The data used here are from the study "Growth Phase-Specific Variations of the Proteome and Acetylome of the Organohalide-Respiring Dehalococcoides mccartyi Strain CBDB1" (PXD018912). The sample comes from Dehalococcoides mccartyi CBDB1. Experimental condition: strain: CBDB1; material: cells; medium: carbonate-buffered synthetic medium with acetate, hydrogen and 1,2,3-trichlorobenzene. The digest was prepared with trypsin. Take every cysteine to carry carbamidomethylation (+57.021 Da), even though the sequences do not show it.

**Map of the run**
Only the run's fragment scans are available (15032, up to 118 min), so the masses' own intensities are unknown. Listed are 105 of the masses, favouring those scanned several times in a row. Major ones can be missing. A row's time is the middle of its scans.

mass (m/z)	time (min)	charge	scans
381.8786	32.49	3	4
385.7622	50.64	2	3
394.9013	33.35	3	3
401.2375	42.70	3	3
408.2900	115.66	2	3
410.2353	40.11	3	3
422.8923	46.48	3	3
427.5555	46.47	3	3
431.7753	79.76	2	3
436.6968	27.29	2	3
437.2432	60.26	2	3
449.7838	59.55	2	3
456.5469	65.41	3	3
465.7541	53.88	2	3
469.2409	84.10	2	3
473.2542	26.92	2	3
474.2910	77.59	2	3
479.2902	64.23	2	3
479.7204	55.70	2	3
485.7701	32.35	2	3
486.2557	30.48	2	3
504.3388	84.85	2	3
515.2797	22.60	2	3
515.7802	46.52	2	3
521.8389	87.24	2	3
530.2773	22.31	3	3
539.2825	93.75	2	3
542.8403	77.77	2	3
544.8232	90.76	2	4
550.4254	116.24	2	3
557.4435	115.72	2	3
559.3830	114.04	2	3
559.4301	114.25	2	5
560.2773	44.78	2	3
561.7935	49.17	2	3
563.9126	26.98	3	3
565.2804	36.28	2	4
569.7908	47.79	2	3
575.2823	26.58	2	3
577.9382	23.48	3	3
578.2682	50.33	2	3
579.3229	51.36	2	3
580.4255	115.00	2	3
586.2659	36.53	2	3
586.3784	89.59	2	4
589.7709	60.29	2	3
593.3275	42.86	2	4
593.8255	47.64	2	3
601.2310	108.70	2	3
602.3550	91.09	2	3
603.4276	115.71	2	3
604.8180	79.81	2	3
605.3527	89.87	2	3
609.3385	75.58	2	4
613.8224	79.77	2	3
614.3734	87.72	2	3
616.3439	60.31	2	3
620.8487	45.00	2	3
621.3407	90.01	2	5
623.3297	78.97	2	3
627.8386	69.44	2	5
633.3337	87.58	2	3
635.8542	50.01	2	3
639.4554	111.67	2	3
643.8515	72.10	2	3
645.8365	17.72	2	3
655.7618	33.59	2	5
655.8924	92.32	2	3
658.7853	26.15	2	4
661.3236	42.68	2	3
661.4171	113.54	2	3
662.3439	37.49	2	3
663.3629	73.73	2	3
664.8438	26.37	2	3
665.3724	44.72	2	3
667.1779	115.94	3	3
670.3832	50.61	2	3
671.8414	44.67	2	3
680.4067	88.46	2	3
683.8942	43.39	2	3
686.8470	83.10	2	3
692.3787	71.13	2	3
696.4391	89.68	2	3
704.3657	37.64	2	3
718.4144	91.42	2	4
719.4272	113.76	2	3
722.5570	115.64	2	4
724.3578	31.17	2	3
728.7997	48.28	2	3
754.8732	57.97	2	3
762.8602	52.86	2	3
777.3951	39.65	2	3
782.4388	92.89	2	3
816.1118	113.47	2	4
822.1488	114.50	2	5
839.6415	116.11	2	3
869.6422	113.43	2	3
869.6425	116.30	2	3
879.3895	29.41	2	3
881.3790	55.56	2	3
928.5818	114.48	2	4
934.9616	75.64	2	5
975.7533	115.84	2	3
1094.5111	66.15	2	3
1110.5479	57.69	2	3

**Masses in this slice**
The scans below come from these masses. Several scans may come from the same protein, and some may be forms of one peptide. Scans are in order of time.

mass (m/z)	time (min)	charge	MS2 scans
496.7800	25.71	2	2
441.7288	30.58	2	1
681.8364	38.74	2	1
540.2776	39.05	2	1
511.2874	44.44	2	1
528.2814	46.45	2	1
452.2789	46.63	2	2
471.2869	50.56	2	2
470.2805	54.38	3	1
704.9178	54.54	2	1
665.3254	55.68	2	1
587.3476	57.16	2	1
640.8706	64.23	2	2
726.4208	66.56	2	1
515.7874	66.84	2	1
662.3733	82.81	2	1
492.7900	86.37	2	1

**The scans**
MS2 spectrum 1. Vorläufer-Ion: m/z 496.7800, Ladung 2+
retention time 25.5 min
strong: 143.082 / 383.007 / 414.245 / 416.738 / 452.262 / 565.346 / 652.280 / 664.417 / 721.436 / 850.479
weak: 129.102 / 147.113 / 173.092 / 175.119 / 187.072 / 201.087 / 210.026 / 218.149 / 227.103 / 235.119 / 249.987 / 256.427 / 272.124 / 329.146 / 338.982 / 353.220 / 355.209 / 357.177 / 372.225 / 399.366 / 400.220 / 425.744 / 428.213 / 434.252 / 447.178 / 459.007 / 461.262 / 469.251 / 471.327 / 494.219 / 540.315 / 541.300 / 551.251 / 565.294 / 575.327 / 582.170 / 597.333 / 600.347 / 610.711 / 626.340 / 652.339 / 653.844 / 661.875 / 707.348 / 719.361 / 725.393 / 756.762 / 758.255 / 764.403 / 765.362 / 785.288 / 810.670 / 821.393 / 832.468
Peak labels: {"y(4)": 452.26, "y(7)": 721.44, "y(8)": 850.48, "y(5)": 565.35, "b(2)": 143.08, "y(8)-18(2+)": 416.74, "y(6)": 664.42, "y(8)-18": 832.47, "b(3)": 272.12, "a(5)": 400.22, "int(AE)": 201.09, "b(4)": 329.15, "b(5)": 428.21, "y(2)": 218.15, "y(8)(2+)": 425.74, "y(9)(2+)": 461.26, "y(3)": 355.21, "int(AE-28)": 173.09, "int(PH)": 235.12, "int(AEGV)": 357.18, "y(1)-18": 129.10, "y(4)-18": 434.25, "int(EG)": 187.07, "y(1)": 147.11, "b(6)": 541.30}
Peptide matches:
  AAEGVLPHAK (99%)

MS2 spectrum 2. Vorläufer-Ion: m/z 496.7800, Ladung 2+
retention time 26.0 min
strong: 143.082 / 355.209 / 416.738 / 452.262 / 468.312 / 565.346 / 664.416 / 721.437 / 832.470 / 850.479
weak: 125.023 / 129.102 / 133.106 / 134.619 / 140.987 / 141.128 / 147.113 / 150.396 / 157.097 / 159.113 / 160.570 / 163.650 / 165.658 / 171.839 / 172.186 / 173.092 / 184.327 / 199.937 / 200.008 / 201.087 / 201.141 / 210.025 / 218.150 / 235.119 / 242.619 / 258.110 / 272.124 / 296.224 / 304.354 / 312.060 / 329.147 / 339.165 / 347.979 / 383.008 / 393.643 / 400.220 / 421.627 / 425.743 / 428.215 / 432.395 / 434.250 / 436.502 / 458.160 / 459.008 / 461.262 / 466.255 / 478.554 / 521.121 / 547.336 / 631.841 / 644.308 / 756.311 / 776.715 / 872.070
Same precursor as scan 1. Recurring here: scan 1's y(3), y(4), y(5), y(6), y(7), y(8), y(8)(2+) and y(9)(2+).
Peak labels: {"y(4)": 452.26, "y(7)": 721.44, "y(8)": 850.48, "y(5)": 565.35, "y(8)-18(2+)": 416.74, "b(2)": 143.08, "y(3)": 355.21, "y(6)": 664.42, "y(8)-18": 832.47, "y(8)(2+)": 425.74, "a(5)": 400.22, "b(4)": 329.15, "int(AE)": 201.09, "b(5)": 428.22, "b(3)": 272.12, "y(9)(2+)": 461.26, "y(2)": 218.15, "int(PH)": 235.12, "y(1)-18": 129.10, "y(1)": 147.11, "int(AEG)": 258.11, "y(4)-18": 434.25, "int(AE-28)": 173.09, "int(GV)": 157.10}
Peptide matches:
  AAEGVLPHAK (99%)

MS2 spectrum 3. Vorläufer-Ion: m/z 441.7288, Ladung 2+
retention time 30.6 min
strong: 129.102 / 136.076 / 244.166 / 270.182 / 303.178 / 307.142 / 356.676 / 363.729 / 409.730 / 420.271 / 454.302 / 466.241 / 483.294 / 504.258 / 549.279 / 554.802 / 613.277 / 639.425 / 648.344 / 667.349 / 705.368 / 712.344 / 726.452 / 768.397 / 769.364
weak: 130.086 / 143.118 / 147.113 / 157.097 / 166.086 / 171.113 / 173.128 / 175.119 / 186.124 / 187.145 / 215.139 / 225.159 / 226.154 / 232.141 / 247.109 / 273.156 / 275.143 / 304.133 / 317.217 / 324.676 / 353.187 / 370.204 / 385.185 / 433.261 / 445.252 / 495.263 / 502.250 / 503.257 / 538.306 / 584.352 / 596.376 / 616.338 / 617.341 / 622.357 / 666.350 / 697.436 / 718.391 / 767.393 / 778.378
Peak labels: {"y(5)": 613.28, "y(4)": 466.24, "y(7)": 769.36, "y(5)-64": 549.28, "y(7)-64": 705.37, "y(3)": 303.18, "Y immonium": 136.08, "b(3)": 270.18, "y(6)(2+)": 356.68, "y(6)": 712.34, "y(5)(2+)": 307.14, "y(6)-64": 648.34, "parent-64(2+)": 409.73, "b(2)": 171.11, "y(1)": 175.12, "y(2)": 232.14, "int(GVM[Oxidation])": 304.13, "a(2)": 143.12, "y(6)-64(2+)": 324.68, "y(5)-64(2+)": 275.14, "y(7)(2+)": 385.19, "y(7)-64(2+)": 353.19}
Peptide matches:
  LGVM[Oxidation]YAGR (99%)

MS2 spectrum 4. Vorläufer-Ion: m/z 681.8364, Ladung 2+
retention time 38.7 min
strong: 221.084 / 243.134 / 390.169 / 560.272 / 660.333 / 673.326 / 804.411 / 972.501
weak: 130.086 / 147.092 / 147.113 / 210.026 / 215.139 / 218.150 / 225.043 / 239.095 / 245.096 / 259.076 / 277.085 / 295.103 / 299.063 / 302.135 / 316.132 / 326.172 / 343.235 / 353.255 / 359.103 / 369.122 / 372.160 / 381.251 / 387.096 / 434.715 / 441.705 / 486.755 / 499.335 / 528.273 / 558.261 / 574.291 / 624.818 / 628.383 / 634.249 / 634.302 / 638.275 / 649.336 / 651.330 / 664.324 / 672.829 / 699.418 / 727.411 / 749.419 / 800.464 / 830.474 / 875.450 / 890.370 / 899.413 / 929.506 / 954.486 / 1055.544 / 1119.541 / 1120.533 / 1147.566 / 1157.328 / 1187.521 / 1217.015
Peak labels: {"y(10)": 972.50, "b(3)": 390.17, "y(11)(2+)": 560.27, "y(8)": 804.41, "b(2)": 243.13, "parent-17(2+) isotope": 673.33, "parent-64(2+)": 649.34, "y(6)": 634.30, "y(9)": 875.45, "y(11)-64(2+)": 528.27, "parent-17(2+)": 672.83, "b(3)-18": 372.16, "y(10)(2+)": 486.76, "int(EM[Oxidation])": 277.09, "a(2)": 215.14, "y(2)": 218.15, "y(11)": 1119.54, "b(3)-64": 326.17, "int(M[Oxidation]P)": 245.10, "int(EM[Oxidation]-18)": 259.08, "y(1)": 147.11, "y(11)-64": 1055.54, "y(1)-17": 130.09, "int(M[Oxidation]PA)": 316.13, "b(5)": 558.26, "y(10)-18": 954.49}
Peptide matches:
  LEM[Oxidation]PAGISEAEAK picked at isotope +1 (99%)

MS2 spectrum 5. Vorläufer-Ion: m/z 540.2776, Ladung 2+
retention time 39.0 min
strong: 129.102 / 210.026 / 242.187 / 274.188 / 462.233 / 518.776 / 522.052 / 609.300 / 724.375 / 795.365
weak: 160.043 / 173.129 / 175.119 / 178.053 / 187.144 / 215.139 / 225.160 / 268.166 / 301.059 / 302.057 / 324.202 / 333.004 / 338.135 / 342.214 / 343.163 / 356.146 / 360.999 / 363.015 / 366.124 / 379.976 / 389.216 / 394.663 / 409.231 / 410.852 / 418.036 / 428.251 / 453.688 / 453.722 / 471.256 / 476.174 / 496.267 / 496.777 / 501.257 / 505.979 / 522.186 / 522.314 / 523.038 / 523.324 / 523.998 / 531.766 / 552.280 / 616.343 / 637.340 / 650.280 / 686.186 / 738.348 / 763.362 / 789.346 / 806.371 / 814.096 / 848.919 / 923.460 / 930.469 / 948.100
Peak labels: {"y(7)": 795.37, "y(2)": 274.19, "a(1)": 129.10, "y(8)(2+)": 462.23, "y(5)": 609.30, "b(7)": 806.37, "y(6)": 738.35, "parent-17(2+)": 531.77, "y(8)": 923.46, "y(1)": 175.12, "b(2)-17": 268.17, "b(4)": 471.26, "b(3)": 342.21, "b(7)-17": 789.35, "y(8)-17(2+)": 453.72, "y(3)": 389.22, "y(4)": 552.28, "b(3)-18": 324.20}
Peptide matches:
  [Carbamyl]-LKGEGYDVR (85%)

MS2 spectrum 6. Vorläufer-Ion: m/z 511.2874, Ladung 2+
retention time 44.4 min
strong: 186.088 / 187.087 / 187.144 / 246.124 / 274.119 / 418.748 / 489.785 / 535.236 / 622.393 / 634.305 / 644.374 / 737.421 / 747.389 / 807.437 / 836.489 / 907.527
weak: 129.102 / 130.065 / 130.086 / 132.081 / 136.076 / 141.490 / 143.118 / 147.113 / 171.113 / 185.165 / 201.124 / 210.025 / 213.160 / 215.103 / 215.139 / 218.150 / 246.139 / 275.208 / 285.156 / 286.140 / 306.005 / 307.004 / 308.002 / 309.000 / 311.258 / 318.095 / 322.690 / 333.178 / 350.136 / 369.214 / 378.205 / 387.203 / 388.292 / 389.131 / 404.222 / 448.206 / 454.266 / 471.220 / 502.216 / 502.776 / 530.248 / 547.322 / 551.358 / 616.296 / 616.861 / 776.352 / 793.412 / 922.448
Peak labels: {"y(6)": 737.42, "y(7)": 836.49, "b(2)": 186.09, "y(7)(2+)": 418.75, "y(8)": 907.53, "y(5)": 622.39, "parent-17(2+)": 502.78, "y(8)(2+)": 454.27, "Y immonium": 136.08, "b(3)": 285.16, "y(1)": 147.11, "y(2)": 275.21, "y(3)": 388.29, "y(4)": 551.36, "b(5)": 471.22, "y(1)-18": 129.10, "int(AVD)": 286.14, "int(DAY)": 350.14, "y(6)(2+)": 369.21, "y(1)-17": 130.09}
Peptide matches:
  [Carbamyl]-AAVDAYIKK (85%)

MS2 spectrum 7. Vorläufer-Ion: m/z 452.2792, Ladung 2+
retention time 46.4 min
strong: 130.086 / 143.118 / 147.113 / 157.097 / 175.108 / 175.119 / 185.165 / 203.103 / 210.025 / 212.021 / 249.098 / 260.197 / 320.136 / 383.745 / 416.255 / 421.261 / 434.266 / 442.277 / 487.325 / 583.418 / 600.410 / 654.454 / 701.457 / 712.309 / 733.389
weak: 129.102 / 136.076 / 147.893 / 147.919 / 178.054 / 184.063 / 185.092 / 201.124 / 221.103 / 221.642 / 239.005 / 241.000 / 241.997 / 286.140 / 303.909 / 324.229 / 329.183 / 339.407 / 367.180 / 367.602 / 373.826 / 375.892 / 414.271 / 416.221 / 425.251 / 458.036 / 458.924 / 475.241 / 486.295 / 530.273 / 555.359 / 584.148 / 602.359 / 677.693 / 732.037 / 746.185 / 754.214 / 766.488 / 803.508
Peak labels: {"y(6)": 701.46, "a(2)": 175.11, "y(1)-17": 130.09, "b(2)": 203.10, "y(2)": 260.20, "y(1)": 147.11, "y(5)": 600.41, "y(4)": 487.33, "int(TLN)": 329.18, "y(1)-18": 129.10, "b(2)-18": 185.09, "b(3)-18": 286.14}
Peptide matches:
  TTTLNILK (98%)

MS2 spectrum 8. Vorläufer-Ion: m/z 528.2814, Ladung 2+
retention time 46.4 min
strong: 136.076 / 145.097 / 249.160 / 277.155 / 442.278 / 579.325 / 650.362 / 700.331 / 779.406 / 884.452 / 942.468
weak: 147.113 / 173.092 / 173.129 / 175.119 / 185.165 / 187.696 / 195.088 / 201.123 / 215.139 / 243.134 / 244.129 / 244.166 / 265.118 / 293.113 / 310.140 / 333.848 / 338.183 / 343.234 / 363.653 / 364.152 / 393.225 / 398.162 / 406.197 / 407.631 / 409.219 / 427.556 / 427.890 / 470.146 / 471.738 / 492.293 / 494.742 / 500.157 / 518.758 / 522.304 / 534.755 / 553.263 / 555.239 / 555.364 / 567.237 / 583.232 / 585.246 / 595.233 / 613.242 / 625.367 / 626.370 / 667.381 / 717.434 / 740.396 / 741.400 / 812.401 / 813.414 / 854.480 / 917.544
Peak labels: {"y(7)": 779.41, "a(2)": 249.16, "y(6)": 650.36, "y(5)": 579.33, "Y immonium": 136.08, "y(8)": 942.47, "b(2)": 277.16, "b(3)": 406.20, "y(3)": 409.22, "y(1)": 175.12, "int(YEA)": 364.15, "int(YE-28)": 265.12, "y(8)(2+)": 471.74, "y(4)": 522.30, "int(YE)": 293.11, "y(2)": 338.18}
Peptide matches:
  LYEAGLAYR (99%)
Looks chimeric with: TAAIFNYEK [z=2] - y(1) 147.11, b(2) 173.09, b(3) 244.13, y(4) 553.26, y(5) 700.33, y(6) 813.41, y(7) 884.45

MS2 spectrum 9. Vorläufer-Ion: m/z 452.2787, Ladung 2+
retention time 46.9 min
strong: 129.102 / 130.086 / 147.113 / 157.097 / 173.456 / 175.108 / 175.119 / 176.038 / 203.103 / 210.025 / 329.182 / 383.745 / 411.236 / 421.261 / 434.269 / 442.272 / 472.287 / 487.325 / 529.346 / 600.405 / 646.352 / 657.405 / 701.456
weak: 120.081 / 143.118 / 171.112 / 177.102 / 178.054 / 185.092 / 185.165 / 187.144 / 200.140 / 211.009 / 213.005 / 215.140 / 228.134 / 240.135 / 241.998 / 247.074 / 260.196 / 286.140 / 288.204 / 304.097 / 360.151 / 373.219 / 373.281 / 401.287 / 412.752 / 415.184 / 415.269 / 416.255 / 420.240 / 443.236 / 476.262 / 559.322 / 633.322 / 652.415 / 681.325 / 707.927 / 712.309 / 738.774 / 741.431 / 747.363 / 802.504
Same precursor as scan 7. Recurring here: that scan's b(2), y(1), y(2), y(4), y(5) and y(6).
Peak labels: {"y(6)": 701.46, "a(2)": 175.11, "y(1)-17": 130.09, "y(1)-18": 129.10, "b(2)": 203.10, "y(4)": 487.33, "y(5)": 600.41, "int(TLN)": 329.18, "y(1)": 147.11, "y(7)": 802.50, "y(2)": 260.20, "b(3)-18": 286.14, "y(3)": 373.28, "b(2)-18": 185.09}
Peptide matches:
  TTTLNILK (99%)

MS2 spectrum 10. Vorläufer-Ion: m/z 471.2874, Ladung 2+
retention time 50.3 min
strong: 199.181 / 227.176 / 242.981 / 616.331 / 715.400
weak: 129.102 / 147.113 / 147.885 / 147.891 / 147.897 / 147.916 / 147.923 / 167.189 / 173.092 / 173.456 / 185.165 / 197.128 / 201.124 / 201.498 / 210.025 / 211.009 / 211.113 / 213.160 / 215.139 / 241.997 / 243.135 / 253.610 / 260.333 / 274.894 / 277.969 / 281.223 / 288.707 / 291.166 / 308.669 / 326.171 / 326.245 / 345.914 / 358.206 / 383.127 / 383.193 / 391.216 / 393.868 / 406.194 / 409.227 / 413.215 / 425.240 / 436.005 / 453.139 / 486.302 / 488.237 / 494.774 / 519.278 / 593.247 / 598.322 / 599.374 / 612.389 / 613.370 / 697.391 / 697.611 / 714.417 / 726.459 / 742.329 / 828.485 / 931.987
Peak labels: {"y(6)": 616.33, "y(7)": 715.40, "b(2)": 227.18, "a(2)": 199.18, "y(6)(2+)": 308.67, "y(8)": 828.49, "y(3)": 291.17, "y(4)": 406.19, "y(7)(2+)": 358.21, "int(LV-28)": 185.17, "y(5)": 519.28, "y(6)-18": 598.32, "b(3)": 326.25, "int(LV)": 213.16, "y(1)-18": 129.10, "int(VPLD)": 425.24, "int(PLDG)": 383.19, "int(VP)": 197.13, "y(7)-18": 697.39, "y(1)": 147.11, "int(PLD)": 326.17}
Peptide matches:
  ILVPLDGSK (99%)

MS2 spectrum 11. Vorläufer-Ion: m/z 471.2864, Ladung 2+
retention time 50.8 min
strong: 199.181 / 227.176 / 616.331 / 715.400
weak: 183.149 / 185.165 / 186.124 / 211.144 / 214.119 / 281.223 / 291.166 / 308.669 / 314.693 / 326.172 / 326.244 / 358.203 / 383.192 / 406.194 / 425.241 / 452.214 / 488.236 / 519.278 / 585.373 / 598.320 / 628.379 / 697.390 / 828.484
The same precursor as scan 10. Recurring here: scan 10's y(3), y(4), y(5), y(6), y(6)(2+), y(7), y(7)(2+) and y(8).
Peak labels: {"y(6)": 616.33, "b(2)": 227.18, "y(7)": 715.40, "a(2)": 199.18, "y(8)": 828.48, "y(6)(2+)": 308.67, "y(3)": 291.17, "y(4)": 406.19, "y(6)-18": 598.32, "b(3)": 326.24, "y(7)(2+)": 358.20, "y(5)": 519.28, "int(PLD)": 326.17, "y(7)-18": 697.39, "int(PLDG)": 383.19, "int(VPLD)": 425.24, "int(PL-28)": 183.15, "int(PL)": 211.14}
Peptide matches:
  ILVPLDGSK (99%)

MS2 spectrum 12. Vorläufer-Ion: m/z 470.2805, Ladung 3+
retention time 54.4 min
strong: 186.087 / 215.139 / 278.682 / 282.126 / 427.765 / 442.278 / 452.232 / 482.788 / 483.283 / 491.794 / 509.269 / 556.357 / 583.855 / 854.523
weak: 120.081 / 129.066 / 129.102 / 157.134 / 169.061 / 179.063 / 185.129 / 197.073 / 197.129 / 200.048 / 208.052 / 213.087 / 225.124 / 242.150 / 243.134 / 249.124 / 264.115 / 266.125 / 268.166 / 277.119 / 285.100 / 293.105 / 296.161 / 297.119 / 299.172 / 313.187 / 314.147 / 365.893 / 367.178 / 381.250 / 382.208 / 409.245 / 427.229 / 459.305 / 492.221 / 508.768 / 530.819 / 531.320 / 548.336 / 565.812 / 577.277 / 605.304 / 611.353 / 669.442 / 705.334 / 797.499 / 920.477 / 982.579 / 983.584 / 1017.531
Peak labels: {"y(5)": 556.36, "a(2)": 215.14, "y(4)-17": 442.28, "y(8)(2+)": 427.77, "y(9)-17(2+)": 483.28, "y(9)(2+)": 491.79, "y(5)(2+)": 278.68, "y(11)(2+)": 583.86, "int(QG)": 186.09, "y(8)": 854.52, "y(10)(2+)": 548.34, "y(6)": 669.44, "int(LA-28)": 157.13, "int(QGQ)": 314.15, "y(4)": 459.31, "b(2)": 243.13, "int(LQ)": 242.15, "int(LQGQ)": 427.23, "int(LQG)": 299.17, "int(LA)": 185.13, "y(10)(3+)": 365.89, "b(2)-18": 225.12, "y(7)": 797.50, "int(ALQ)": 313.19, "b(4)-18": 409.25, "y(1)-18": 129.10, "int(IPG)": 268.17, "b(3)-18": 296.16, "y(9) isotope": 983.58, "y(9)": 982.58}
Peptide matches:
  ELALQGQIPGVRK (99%)

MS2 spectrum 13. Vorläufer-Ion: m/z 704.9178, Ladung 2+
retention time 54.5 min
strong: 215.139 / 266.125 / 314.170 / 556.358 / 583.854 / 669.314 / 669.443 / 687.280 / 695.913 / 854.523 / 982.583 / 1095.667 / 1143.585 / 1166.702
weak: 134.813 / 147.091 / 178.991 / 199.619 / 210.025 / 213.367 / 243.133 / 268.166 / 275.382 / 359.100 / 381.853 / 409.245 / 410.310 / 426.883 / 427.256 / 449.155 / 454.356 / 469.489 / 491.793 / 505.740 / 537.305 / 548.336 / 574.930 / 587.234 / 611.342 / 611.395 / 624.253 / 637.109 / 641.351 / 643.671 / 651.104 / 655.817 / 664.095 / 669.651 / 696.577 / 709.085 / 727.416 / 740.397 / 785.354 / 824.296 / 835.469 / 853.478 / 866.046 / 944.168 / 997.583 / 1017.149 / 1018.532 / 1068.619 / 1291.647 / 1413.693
Same neutral mass as scan 12, in a different charge state and at about the same time. Recurring here: scan 12's b(2), y(5), y(6), y(8), y(9), y(9)(2+), y(10)(2+) and y(11)(2+).
Peak labels: {"y(5)": 556.36, "y(8)": 854.52, "parent-18(2+)": 695.91, "y(9)": 982.58, "b(3)": 314.17, "y(11)": 1166.70, "y(10)": 1095.67, "y(11)(2+)": 583.85, "y(6)": 669.44, "a(2)": 215.14, "b(8)": 853.48, "y(10)(2+)": 548.34, "b(4)": 427.26, "b(2)": 243.13, "b(8)-18": 835.47, "b(7)": 740.40, "y(9)(2+)": 491.79, "b(4)-18": 409.25, "b(5)-18": 537.31, "int(IPG)": 268.17}
Peptide matches:
  ELALQGQIPGVRK (99%)

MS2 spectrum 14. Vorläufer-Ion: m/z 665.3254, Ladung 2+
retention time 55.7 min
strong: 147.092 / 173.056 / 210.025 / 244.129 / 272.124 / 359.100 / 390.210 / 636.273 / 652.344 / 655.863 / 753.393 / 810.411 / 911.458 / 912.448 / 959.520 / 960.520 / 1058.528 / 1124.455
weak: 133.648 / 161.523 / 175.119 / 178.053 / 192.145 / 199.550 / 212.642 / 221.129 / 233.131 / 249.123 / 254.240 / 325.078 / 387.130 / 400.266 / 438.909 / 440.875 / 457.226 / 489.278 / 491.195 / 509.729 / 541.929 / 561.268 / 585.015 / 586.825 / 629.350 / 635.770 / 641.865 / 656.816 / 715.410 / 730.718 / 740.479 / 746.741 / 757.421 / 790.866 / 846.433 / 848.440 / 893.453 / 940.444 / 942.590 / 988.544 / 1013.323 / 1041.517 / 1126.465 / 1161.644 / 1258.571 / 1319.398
Peak labels: {"y(7)": 810.41, "y(9)": 1058.53, "y(8)": 911.46, "a(9)": 912.45, "b(3)": 272.12, "y(5)": 652.34, "y(6)": 753.39, "y(3)": 390.21, "b(2)": 173.06, "a(3)": 244.13, "y(4)": 489.28, "parent-17(2+)": 656.82, "int(FT-28)": 221.13, "y(8)-18": 893.45, "int(FT)": 249.12, "b(9)": 940.44, "y(1)": 175.12}
Peptide matches:
  DGVFTGTYVTNR (99%)

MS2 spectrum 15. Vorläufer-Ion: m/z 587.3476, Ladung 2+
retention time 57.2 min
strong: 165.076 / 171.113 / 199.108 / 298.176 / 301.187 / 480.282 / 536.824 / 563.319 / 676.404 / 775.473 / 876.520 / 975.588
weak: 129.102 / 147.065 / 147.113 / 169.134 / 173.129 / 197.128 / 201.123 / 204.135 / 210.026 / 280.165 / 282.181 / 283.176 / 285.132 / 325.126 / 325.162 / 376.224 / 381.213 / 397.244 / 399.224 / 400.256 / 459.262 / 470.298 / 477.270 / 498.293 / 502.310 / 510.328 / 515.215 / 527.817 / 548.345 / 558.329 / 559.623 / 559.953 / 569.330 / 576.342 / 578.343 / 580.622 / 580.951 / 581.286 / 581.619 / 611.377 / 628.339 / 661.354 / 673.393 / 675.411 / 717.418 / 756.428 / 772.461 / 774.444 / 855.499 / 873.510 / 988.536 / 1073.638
Peak labels: {"y(3)": 301.19, "y(8)": 876.52, "y(6)": 676.40, "y(10)(2+)": 536.82, "y(7)": 775.47, "b(3)": 298.18, "y(9)": 975.59, "a(2)": 171.11, "b(2)": 199.11, "b(5)-18": 480.28, "y(5)": 563.32, "b(4)": 399.22, "int(PV-28)": 169.13, "b(5)": 498.29, "parent-18(2+)": 578.34, "b(3)-18": 280.17, "int(PV)": 197.13, "y(4)": 400.26, "b(7)": 774.44, "b(4)-18": 381.21, "b(6)": 611.38, "y(1)": 147.11, "y(2)": 204.14, "int(PVTV)": 397.24, "b(8)": 873.51, "b(7)-18": 756.43, "y(3)-18": 283.18, "int(VT)": 201.12, "y(10)-18(2+)": 527.82, "int(TVIY)": 477.27, "b(8)-18": 855.50, "int(PVTVI)": 510.33, "int(PVTVIY)": 673.39, "y(1)-18": 129.10, "int(VIY)": 376.22, "a(5)": 470.30, "int(VT-28)": 173.13}
Peptide matches:
  TPVTVIYVPGK (99%)

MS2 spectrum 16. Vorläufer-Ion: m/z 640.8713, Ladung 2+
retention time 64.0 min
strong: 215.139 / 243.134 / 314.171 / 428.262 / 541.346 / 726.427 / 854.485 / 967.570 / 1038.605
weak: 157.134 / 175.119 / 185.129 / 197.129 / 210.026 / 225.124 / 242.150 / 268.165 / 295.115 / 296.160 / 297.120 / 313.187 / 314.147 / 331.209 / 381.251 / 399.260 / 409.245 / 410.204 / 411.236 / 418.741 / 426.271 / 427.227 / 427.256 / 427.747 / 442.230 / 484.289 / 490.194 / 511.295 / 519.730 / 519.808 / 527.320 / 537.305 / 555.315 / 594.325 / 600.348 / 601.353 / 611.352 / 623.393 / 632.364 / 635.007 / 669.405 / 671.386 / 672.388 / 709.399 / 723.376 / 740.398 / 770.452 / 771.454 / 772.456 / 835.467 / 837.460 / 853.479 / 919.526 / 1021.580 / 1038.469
Relative to scan 12, the neutral mass is about 128.09 Da lighter. Shared peaks include scan 12's b(2). Moved by the same mass: scan 12's y(4) to 331.21 (y(3) here), y(5) to 428.26 (y(4) here), y(6) to 541.35 (y(5) here), y(7) to 669.41 (y(6) here), y(8) to 726.43 (y(7) here).
Peak labels: {"y(7)": 726.43, "y(8)": 854.49, "y(4)": 428.26, "b(3)": 314.17, "y(9)": 967.57, "a(2)": 215.14, "y(10)": 1038.61, "b(2)": 243.13, "y(5)": 541.35, "y(8)-17": 837.46, "y(6)": 669.41, "b(3)-18": 296.16, "b(4)-18": 409.25, "int(IPG)": 268.17, "int(LQ)": 242.15, "b(4)": 427.26, "y(9)(2+)": 484.29, "y(8)(2+)": 427.75, "b(5)": 555.32, "y(1)": 175.12, "b(7)": 740.40, "b(5)-18": 537.31, "y(3)": 331.21, "int(LA)": 185.13, "int(ALQ)": 313.19, "b(2)-18": 225.12, "b(8)": 853.48, "y(10)(2+)": 519.81, "b(6)-18": 594.33, "b(8)-18": 835.47, "a(4)": 399.26, "int(QGQ)": 314.15, "int(LA-28)": 157.13, "y(7)-17": 709.40, "y(10)-17": 1021.58, "int(LALQ)": 426.27, "y(4)-17": 411.24, "parent-17(2+)": 632.36, "int(LQGQ)": 427.23, "a(5)": 527.32, "y(10)-17(2+)": 511.30}
Peptide matches:
  ELALQGQIPGVR (99%)

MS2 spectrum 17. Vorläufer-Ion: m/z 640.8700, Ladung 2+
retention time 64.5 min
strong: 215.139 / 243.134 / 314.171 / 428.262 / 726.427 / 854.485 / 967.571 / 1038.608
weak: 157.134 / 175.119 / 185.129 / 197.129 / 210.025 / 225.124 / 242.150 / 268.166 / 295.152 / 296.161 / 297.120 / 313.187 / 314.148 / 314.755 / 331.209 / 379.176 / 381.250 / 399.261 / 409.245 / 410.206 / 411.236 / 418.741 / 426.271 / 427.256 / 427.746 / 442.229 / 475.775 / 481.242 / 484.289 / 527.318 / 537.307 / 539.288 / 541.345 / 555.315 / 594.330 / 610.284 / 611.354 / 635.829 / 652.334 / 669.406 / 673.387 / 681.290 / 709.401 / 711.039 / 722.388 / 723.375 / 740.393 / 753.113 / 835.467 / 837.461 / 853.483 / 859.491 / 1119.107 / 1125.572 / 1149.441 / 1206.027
Same precursor as scan 16. Shared peaks include scan 16's y(5), y(6), y(7), y(8), y(8)(2+), y(9), y(9)(2+) and y(10).
Peak labels: {"y(7)": 726.43, "y(8)": 854.49, "y(4)": 428.26, "b(3)": 314.17, "y(9)": 967.57, "y(10)": 1038.61, "a(2)": 215.14, "b(2)": 243.13, "y(5)": 541.35, "y(8)-17": 837.46, "b(3)-18": 296.16, "y(6)": 669.41, "int(IPG)": 268.17, "b(4)-18": 409.25, "int(LQ)": 242.15, "b(4)": 427.26, "y(1)": 175.12, "b(2)-18": 225.12, "y(8)(2+)": 427.75, "b(7)": 740.39, "b(5)": 555.32, "b(8)-18": 835.47, "a(4)": 399.26, "b(8)": 853.48, "b(5)-18": 537.31, "y(9)(2+)": 484.29, "int(LA-28)": 157.13, "int(LA)": 185.13, "int(ALQ)": 313.19, "y(7)-17": 709.40, "y(4)-17": 411.24, "y(9)-17(2+)": 475.78, "int(QGQ)": 314.15, "a(5)": 527.32, "b(7)-18": 722.39, "y(3)": 331.21, "b(7)-17": 723.38, "b(6)-18": 594.33, "int(LALQ)": 426.27}
Peptide matches:
  ELALQGQIPGVR (99%)

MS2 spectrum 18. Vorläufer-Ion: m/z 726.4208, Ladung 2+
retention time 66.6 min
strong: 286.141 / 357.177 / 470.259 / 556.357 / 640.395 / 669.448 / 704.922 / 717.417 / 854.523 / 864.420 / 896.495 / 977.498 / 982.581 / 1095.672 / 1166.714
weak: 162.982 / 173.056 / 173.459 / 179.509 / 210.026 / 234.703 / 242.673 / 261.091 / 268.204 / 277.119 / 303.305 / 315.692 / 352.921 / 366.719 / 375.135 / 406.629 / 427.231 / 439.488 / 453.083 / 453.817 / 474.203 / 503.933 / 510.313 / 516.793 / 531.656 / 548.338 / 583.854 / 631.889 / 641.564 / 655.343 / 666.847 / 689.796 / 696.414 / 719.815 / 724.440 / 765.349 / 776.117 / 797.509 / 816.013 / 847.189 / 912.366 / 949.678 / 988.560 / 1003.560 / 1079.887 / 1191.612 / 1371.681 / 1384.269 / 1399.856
Compared with scan 13, the neutral mass is about 43.01 Da heavier. Shared peaks include that scan's y(5), y(6), y(8), y(9), y(10), y(10)(2+), y(11) and y(11)(2+). Shifted by that mass: that scan's b(2) to 286.14, b(3) to 357.18, b(4) to 470.26, b(8) to 896.50.
Peak labels: {"y(5)": 556.36, "b(3)": 357.18, "y(8)": 854.52, "y(9)": 982.58, "y(12)(2+)": 640.40, "b(4)": 470.26, "b(2)": 286.14, "y(10)": 1095.67, "parent-18(2+)": 717.42, "b(8)": 896.50, "y(11)": 1166.71, "y(6)": 669.45, "y(10)(2+)": 548.34, "y(7)": 797.51, "b(1)": 173.06, "int(LQGQ)": 427.23, "y(11)(2+)": 583.85, "b(6)": 655.34, "y(12)-17(2+)": 631.89}
Peptide matches:
  [Carbamyl]-ELALQGQIPGVRK (90%)

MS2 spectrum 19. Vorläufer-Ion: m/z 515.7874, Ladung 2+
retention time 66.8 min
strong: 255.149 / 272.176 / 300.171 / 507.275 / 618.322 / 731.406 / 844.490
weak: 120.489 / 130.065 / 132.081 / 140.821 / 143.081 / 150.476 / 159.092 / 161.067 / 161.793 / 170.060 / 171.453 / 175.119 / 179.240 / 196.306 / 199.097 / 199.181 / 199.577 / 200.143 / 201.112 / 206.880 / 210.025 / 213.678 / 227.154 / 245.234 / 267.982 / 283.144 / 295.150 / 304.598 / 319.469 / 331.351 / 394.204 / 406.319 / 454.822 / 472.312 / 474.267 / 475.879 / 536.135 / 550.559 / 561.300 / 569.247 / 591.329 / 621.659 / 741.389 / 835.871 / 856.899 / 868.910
Peak labels: {"y(7)": 731.41, "a(2)": 272.18, "y(6)": 618.32, "b(2)": 300.17, "y(8)": 844.49, "parent-17(2+)": 507.28, "W immonium": 159.09, "y(5)": 561.30, "y(1)": 175.12, "y(4)": 474.27}
Peptide matches:
  WLLGSVAER (99%)

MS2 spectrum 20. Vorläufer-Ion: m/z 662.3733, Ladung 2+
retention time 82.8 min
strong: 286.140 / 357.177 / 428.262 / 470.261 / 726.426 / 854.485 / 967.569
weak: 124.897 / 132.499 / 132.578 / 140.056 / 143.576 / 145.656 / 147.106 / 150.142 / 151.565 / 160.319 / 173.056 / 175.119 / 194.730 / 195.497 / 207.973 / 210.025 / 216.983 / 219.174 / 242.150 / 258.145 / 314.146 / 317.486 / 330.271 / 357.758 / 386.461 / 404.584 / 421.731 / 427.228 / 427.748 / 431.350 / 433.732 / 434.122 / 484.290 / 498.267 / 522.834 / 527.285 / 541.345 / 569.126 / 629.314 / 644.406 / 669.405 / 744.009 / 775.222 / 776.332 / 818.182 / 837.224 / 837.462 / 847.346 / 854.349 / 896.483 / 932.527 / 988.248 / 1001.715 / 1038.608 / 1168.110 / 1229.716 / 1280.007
Compared with scan 16, the neutral mass is about 43.00 Da heavier. Shared peaks include that scan's y(5), y(6), y(7), y(8), y(8)(2+), y(9), y(9)(2+) and y(10). Moved by the same mass: that scan's b(2) to 286.14, b(3) to 357.18, b(4) to 470.26, b(8) to 896.48.
Peak labels: {"y(4)": 428.26, "b(3)": 357.18, "y(7)": 726.43, "y(8)": 854.49, "b(2)": 286.14, "y(9)": 967.57, "b(4)": 470.26, "b(1)": 173.06, "y(6)": 669.41, "y(1)": 175.12, "y(10)": 1038.61, "y(9)(2+)": 484.29, "y(8)-17": 837.46, "int(QGQ)": 314.15, "b(8)": 896.48, "y(5)": 541.35, "int(LQGQ)": 427.23, "y(8)(2+)": 427.75, "a(2)": 258.15, "int(LQ)": 242.15}
Peptide matches:
  [Carbamyl]-ELALQGQIPGVR (90%)

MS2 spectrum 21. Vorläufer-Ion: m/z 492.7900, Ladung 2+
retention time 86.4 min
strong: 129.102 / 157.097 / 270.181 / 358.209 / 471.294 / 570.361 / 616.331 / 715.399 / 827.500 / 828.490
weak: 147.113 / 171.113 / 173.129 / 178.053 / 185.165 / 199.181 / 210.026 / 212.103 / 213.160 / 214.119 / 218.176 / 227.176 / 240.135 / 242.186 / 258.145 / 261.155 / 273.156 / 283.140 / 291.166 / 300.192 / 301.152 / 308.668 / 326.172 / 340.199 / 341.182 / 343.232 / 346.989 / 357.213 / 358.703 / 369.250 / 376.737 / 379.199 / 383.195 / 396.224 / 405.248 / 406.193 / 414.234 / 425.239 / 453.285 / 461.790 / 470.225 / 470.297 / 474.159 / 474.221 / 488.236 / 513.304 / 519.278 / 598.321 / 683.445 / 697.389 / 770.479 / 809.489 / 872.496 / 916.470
Relative to scan 10, the neutral mass is about 43.01 Da heavier. The peaks in common include scan 10's y(1), y(3), y(4), y(5), y(6), y(6)(2+), y(7) and y(8). Shifted by that mass: scan 10's b(2) to 270.18, b(3) to 369.25.
Peak labels: {"y(6)": 616.33, "b(2)": 270.18, "y(7)": 715.40, "y(8)": 828.49, "b(1)": 157.10, "a(1)": 129.10, "y(3)": 291.17, "y(4)": 406.19, "y(6)(2+)": 308.67, "y(6)-18": 598.32, "b(3)": 369.25, "int(PLD)": 326.17, "y(3)-18": 273.16, "y(5)": 519.28, "a(2)": 242.19, "y(1)": 147.11, "int(PLDGS)": 470.23, "int(LV-28)": 185.17, "y(7)-18": 697.39, "int(PLDG)": 383.20, "int(LV)": 213.16, "int(VPLD)": 425.24}
Peptide matches:
  [Carbamyl]-ILVPLDGSK (80%)

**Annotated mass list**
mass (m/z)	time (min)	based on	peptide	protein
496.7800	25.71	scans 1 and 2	AAEGVLPHAK	Universal stress protein (A0A142VAS6)
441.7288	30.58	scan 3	LGVM[Oxidation]YAGR	Nickel import system ATP-binding protein NikD (A0A916KNB9)
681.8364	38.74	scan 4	LEM[Oxidation]PAGISEAEAK picked at isotope +1	leuS
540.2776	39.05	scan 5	[Carbamyl]-LKGEGYDVR	Universal stress protein (A0A142VAS6)
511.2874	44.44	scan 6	[Carbamyl]-AAVDAYIKK	leuS
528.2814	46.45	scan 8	LYEAGLAYR	leuS
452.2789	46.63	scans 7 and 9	TTTLNILK	Nickel import system ATP-binding protein NikD (A0A916KNB9)
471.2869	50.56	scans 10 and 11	ILVPLDGSK	Universal stress protein (A0A142VAS6)
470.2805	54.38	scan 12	ELALQGQIPGVRK	rpsZ
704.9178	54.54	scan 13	ELALQGQIPGVRK	rpsZ
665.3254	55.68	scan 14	DGVFTGTYVTNR	leuS
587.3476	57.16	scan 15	TPVTVIYVPGK	leuS
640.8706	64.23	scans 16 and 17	ELALQGQIPGVR	rpsZ
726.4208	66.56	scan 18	[Carbamyl]-ELALQGQIPGVRK	rpsZ
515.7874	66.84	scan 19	WLLGSVAER	Universal stress protein (A0A142VAS6)
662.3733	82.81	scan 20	[Carbamyl]-ELALQGQIPGVR	rpsZ
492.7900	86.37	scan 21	[Carbamyl]-ILVPLDGSK (uncertain)	Universal stress protein (A0A142VAS6), if the peptide is right

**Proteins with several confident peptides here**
- Scans 1, 2, 5, 10, 11 and 19: 4 peptides of Universal stress protein (C1G86_1192, A0A142VAS6). These scans cover residues 5-23, 76-84 and 121-129 of its 145 residues. Scan 21 may belong here too.
- Scans 3, 7 and 9: 2 peptides of Nickel import system ATP-binding protein NikD (cbdbA1459, A0A916KNB9). These scans cover residues 191-198 and 223-230 of its 322 residues.
- Scans 4, 6, 8, 14 and 15: 5 peptides of Leucine--tRNA ligase (leuS, Q3ZWQ1). These scans cover residues 143-151, 279-287, 304-315, 767-779 and 796-806 of its 813 residues.
- Scans 12, 13, 16, 17, 18 and 20: 2 peptides of Small ribosomal subunit protein uS14 (rpsZ, Q3ZZL1). These scans cover residues 46-58 of its 61 residues.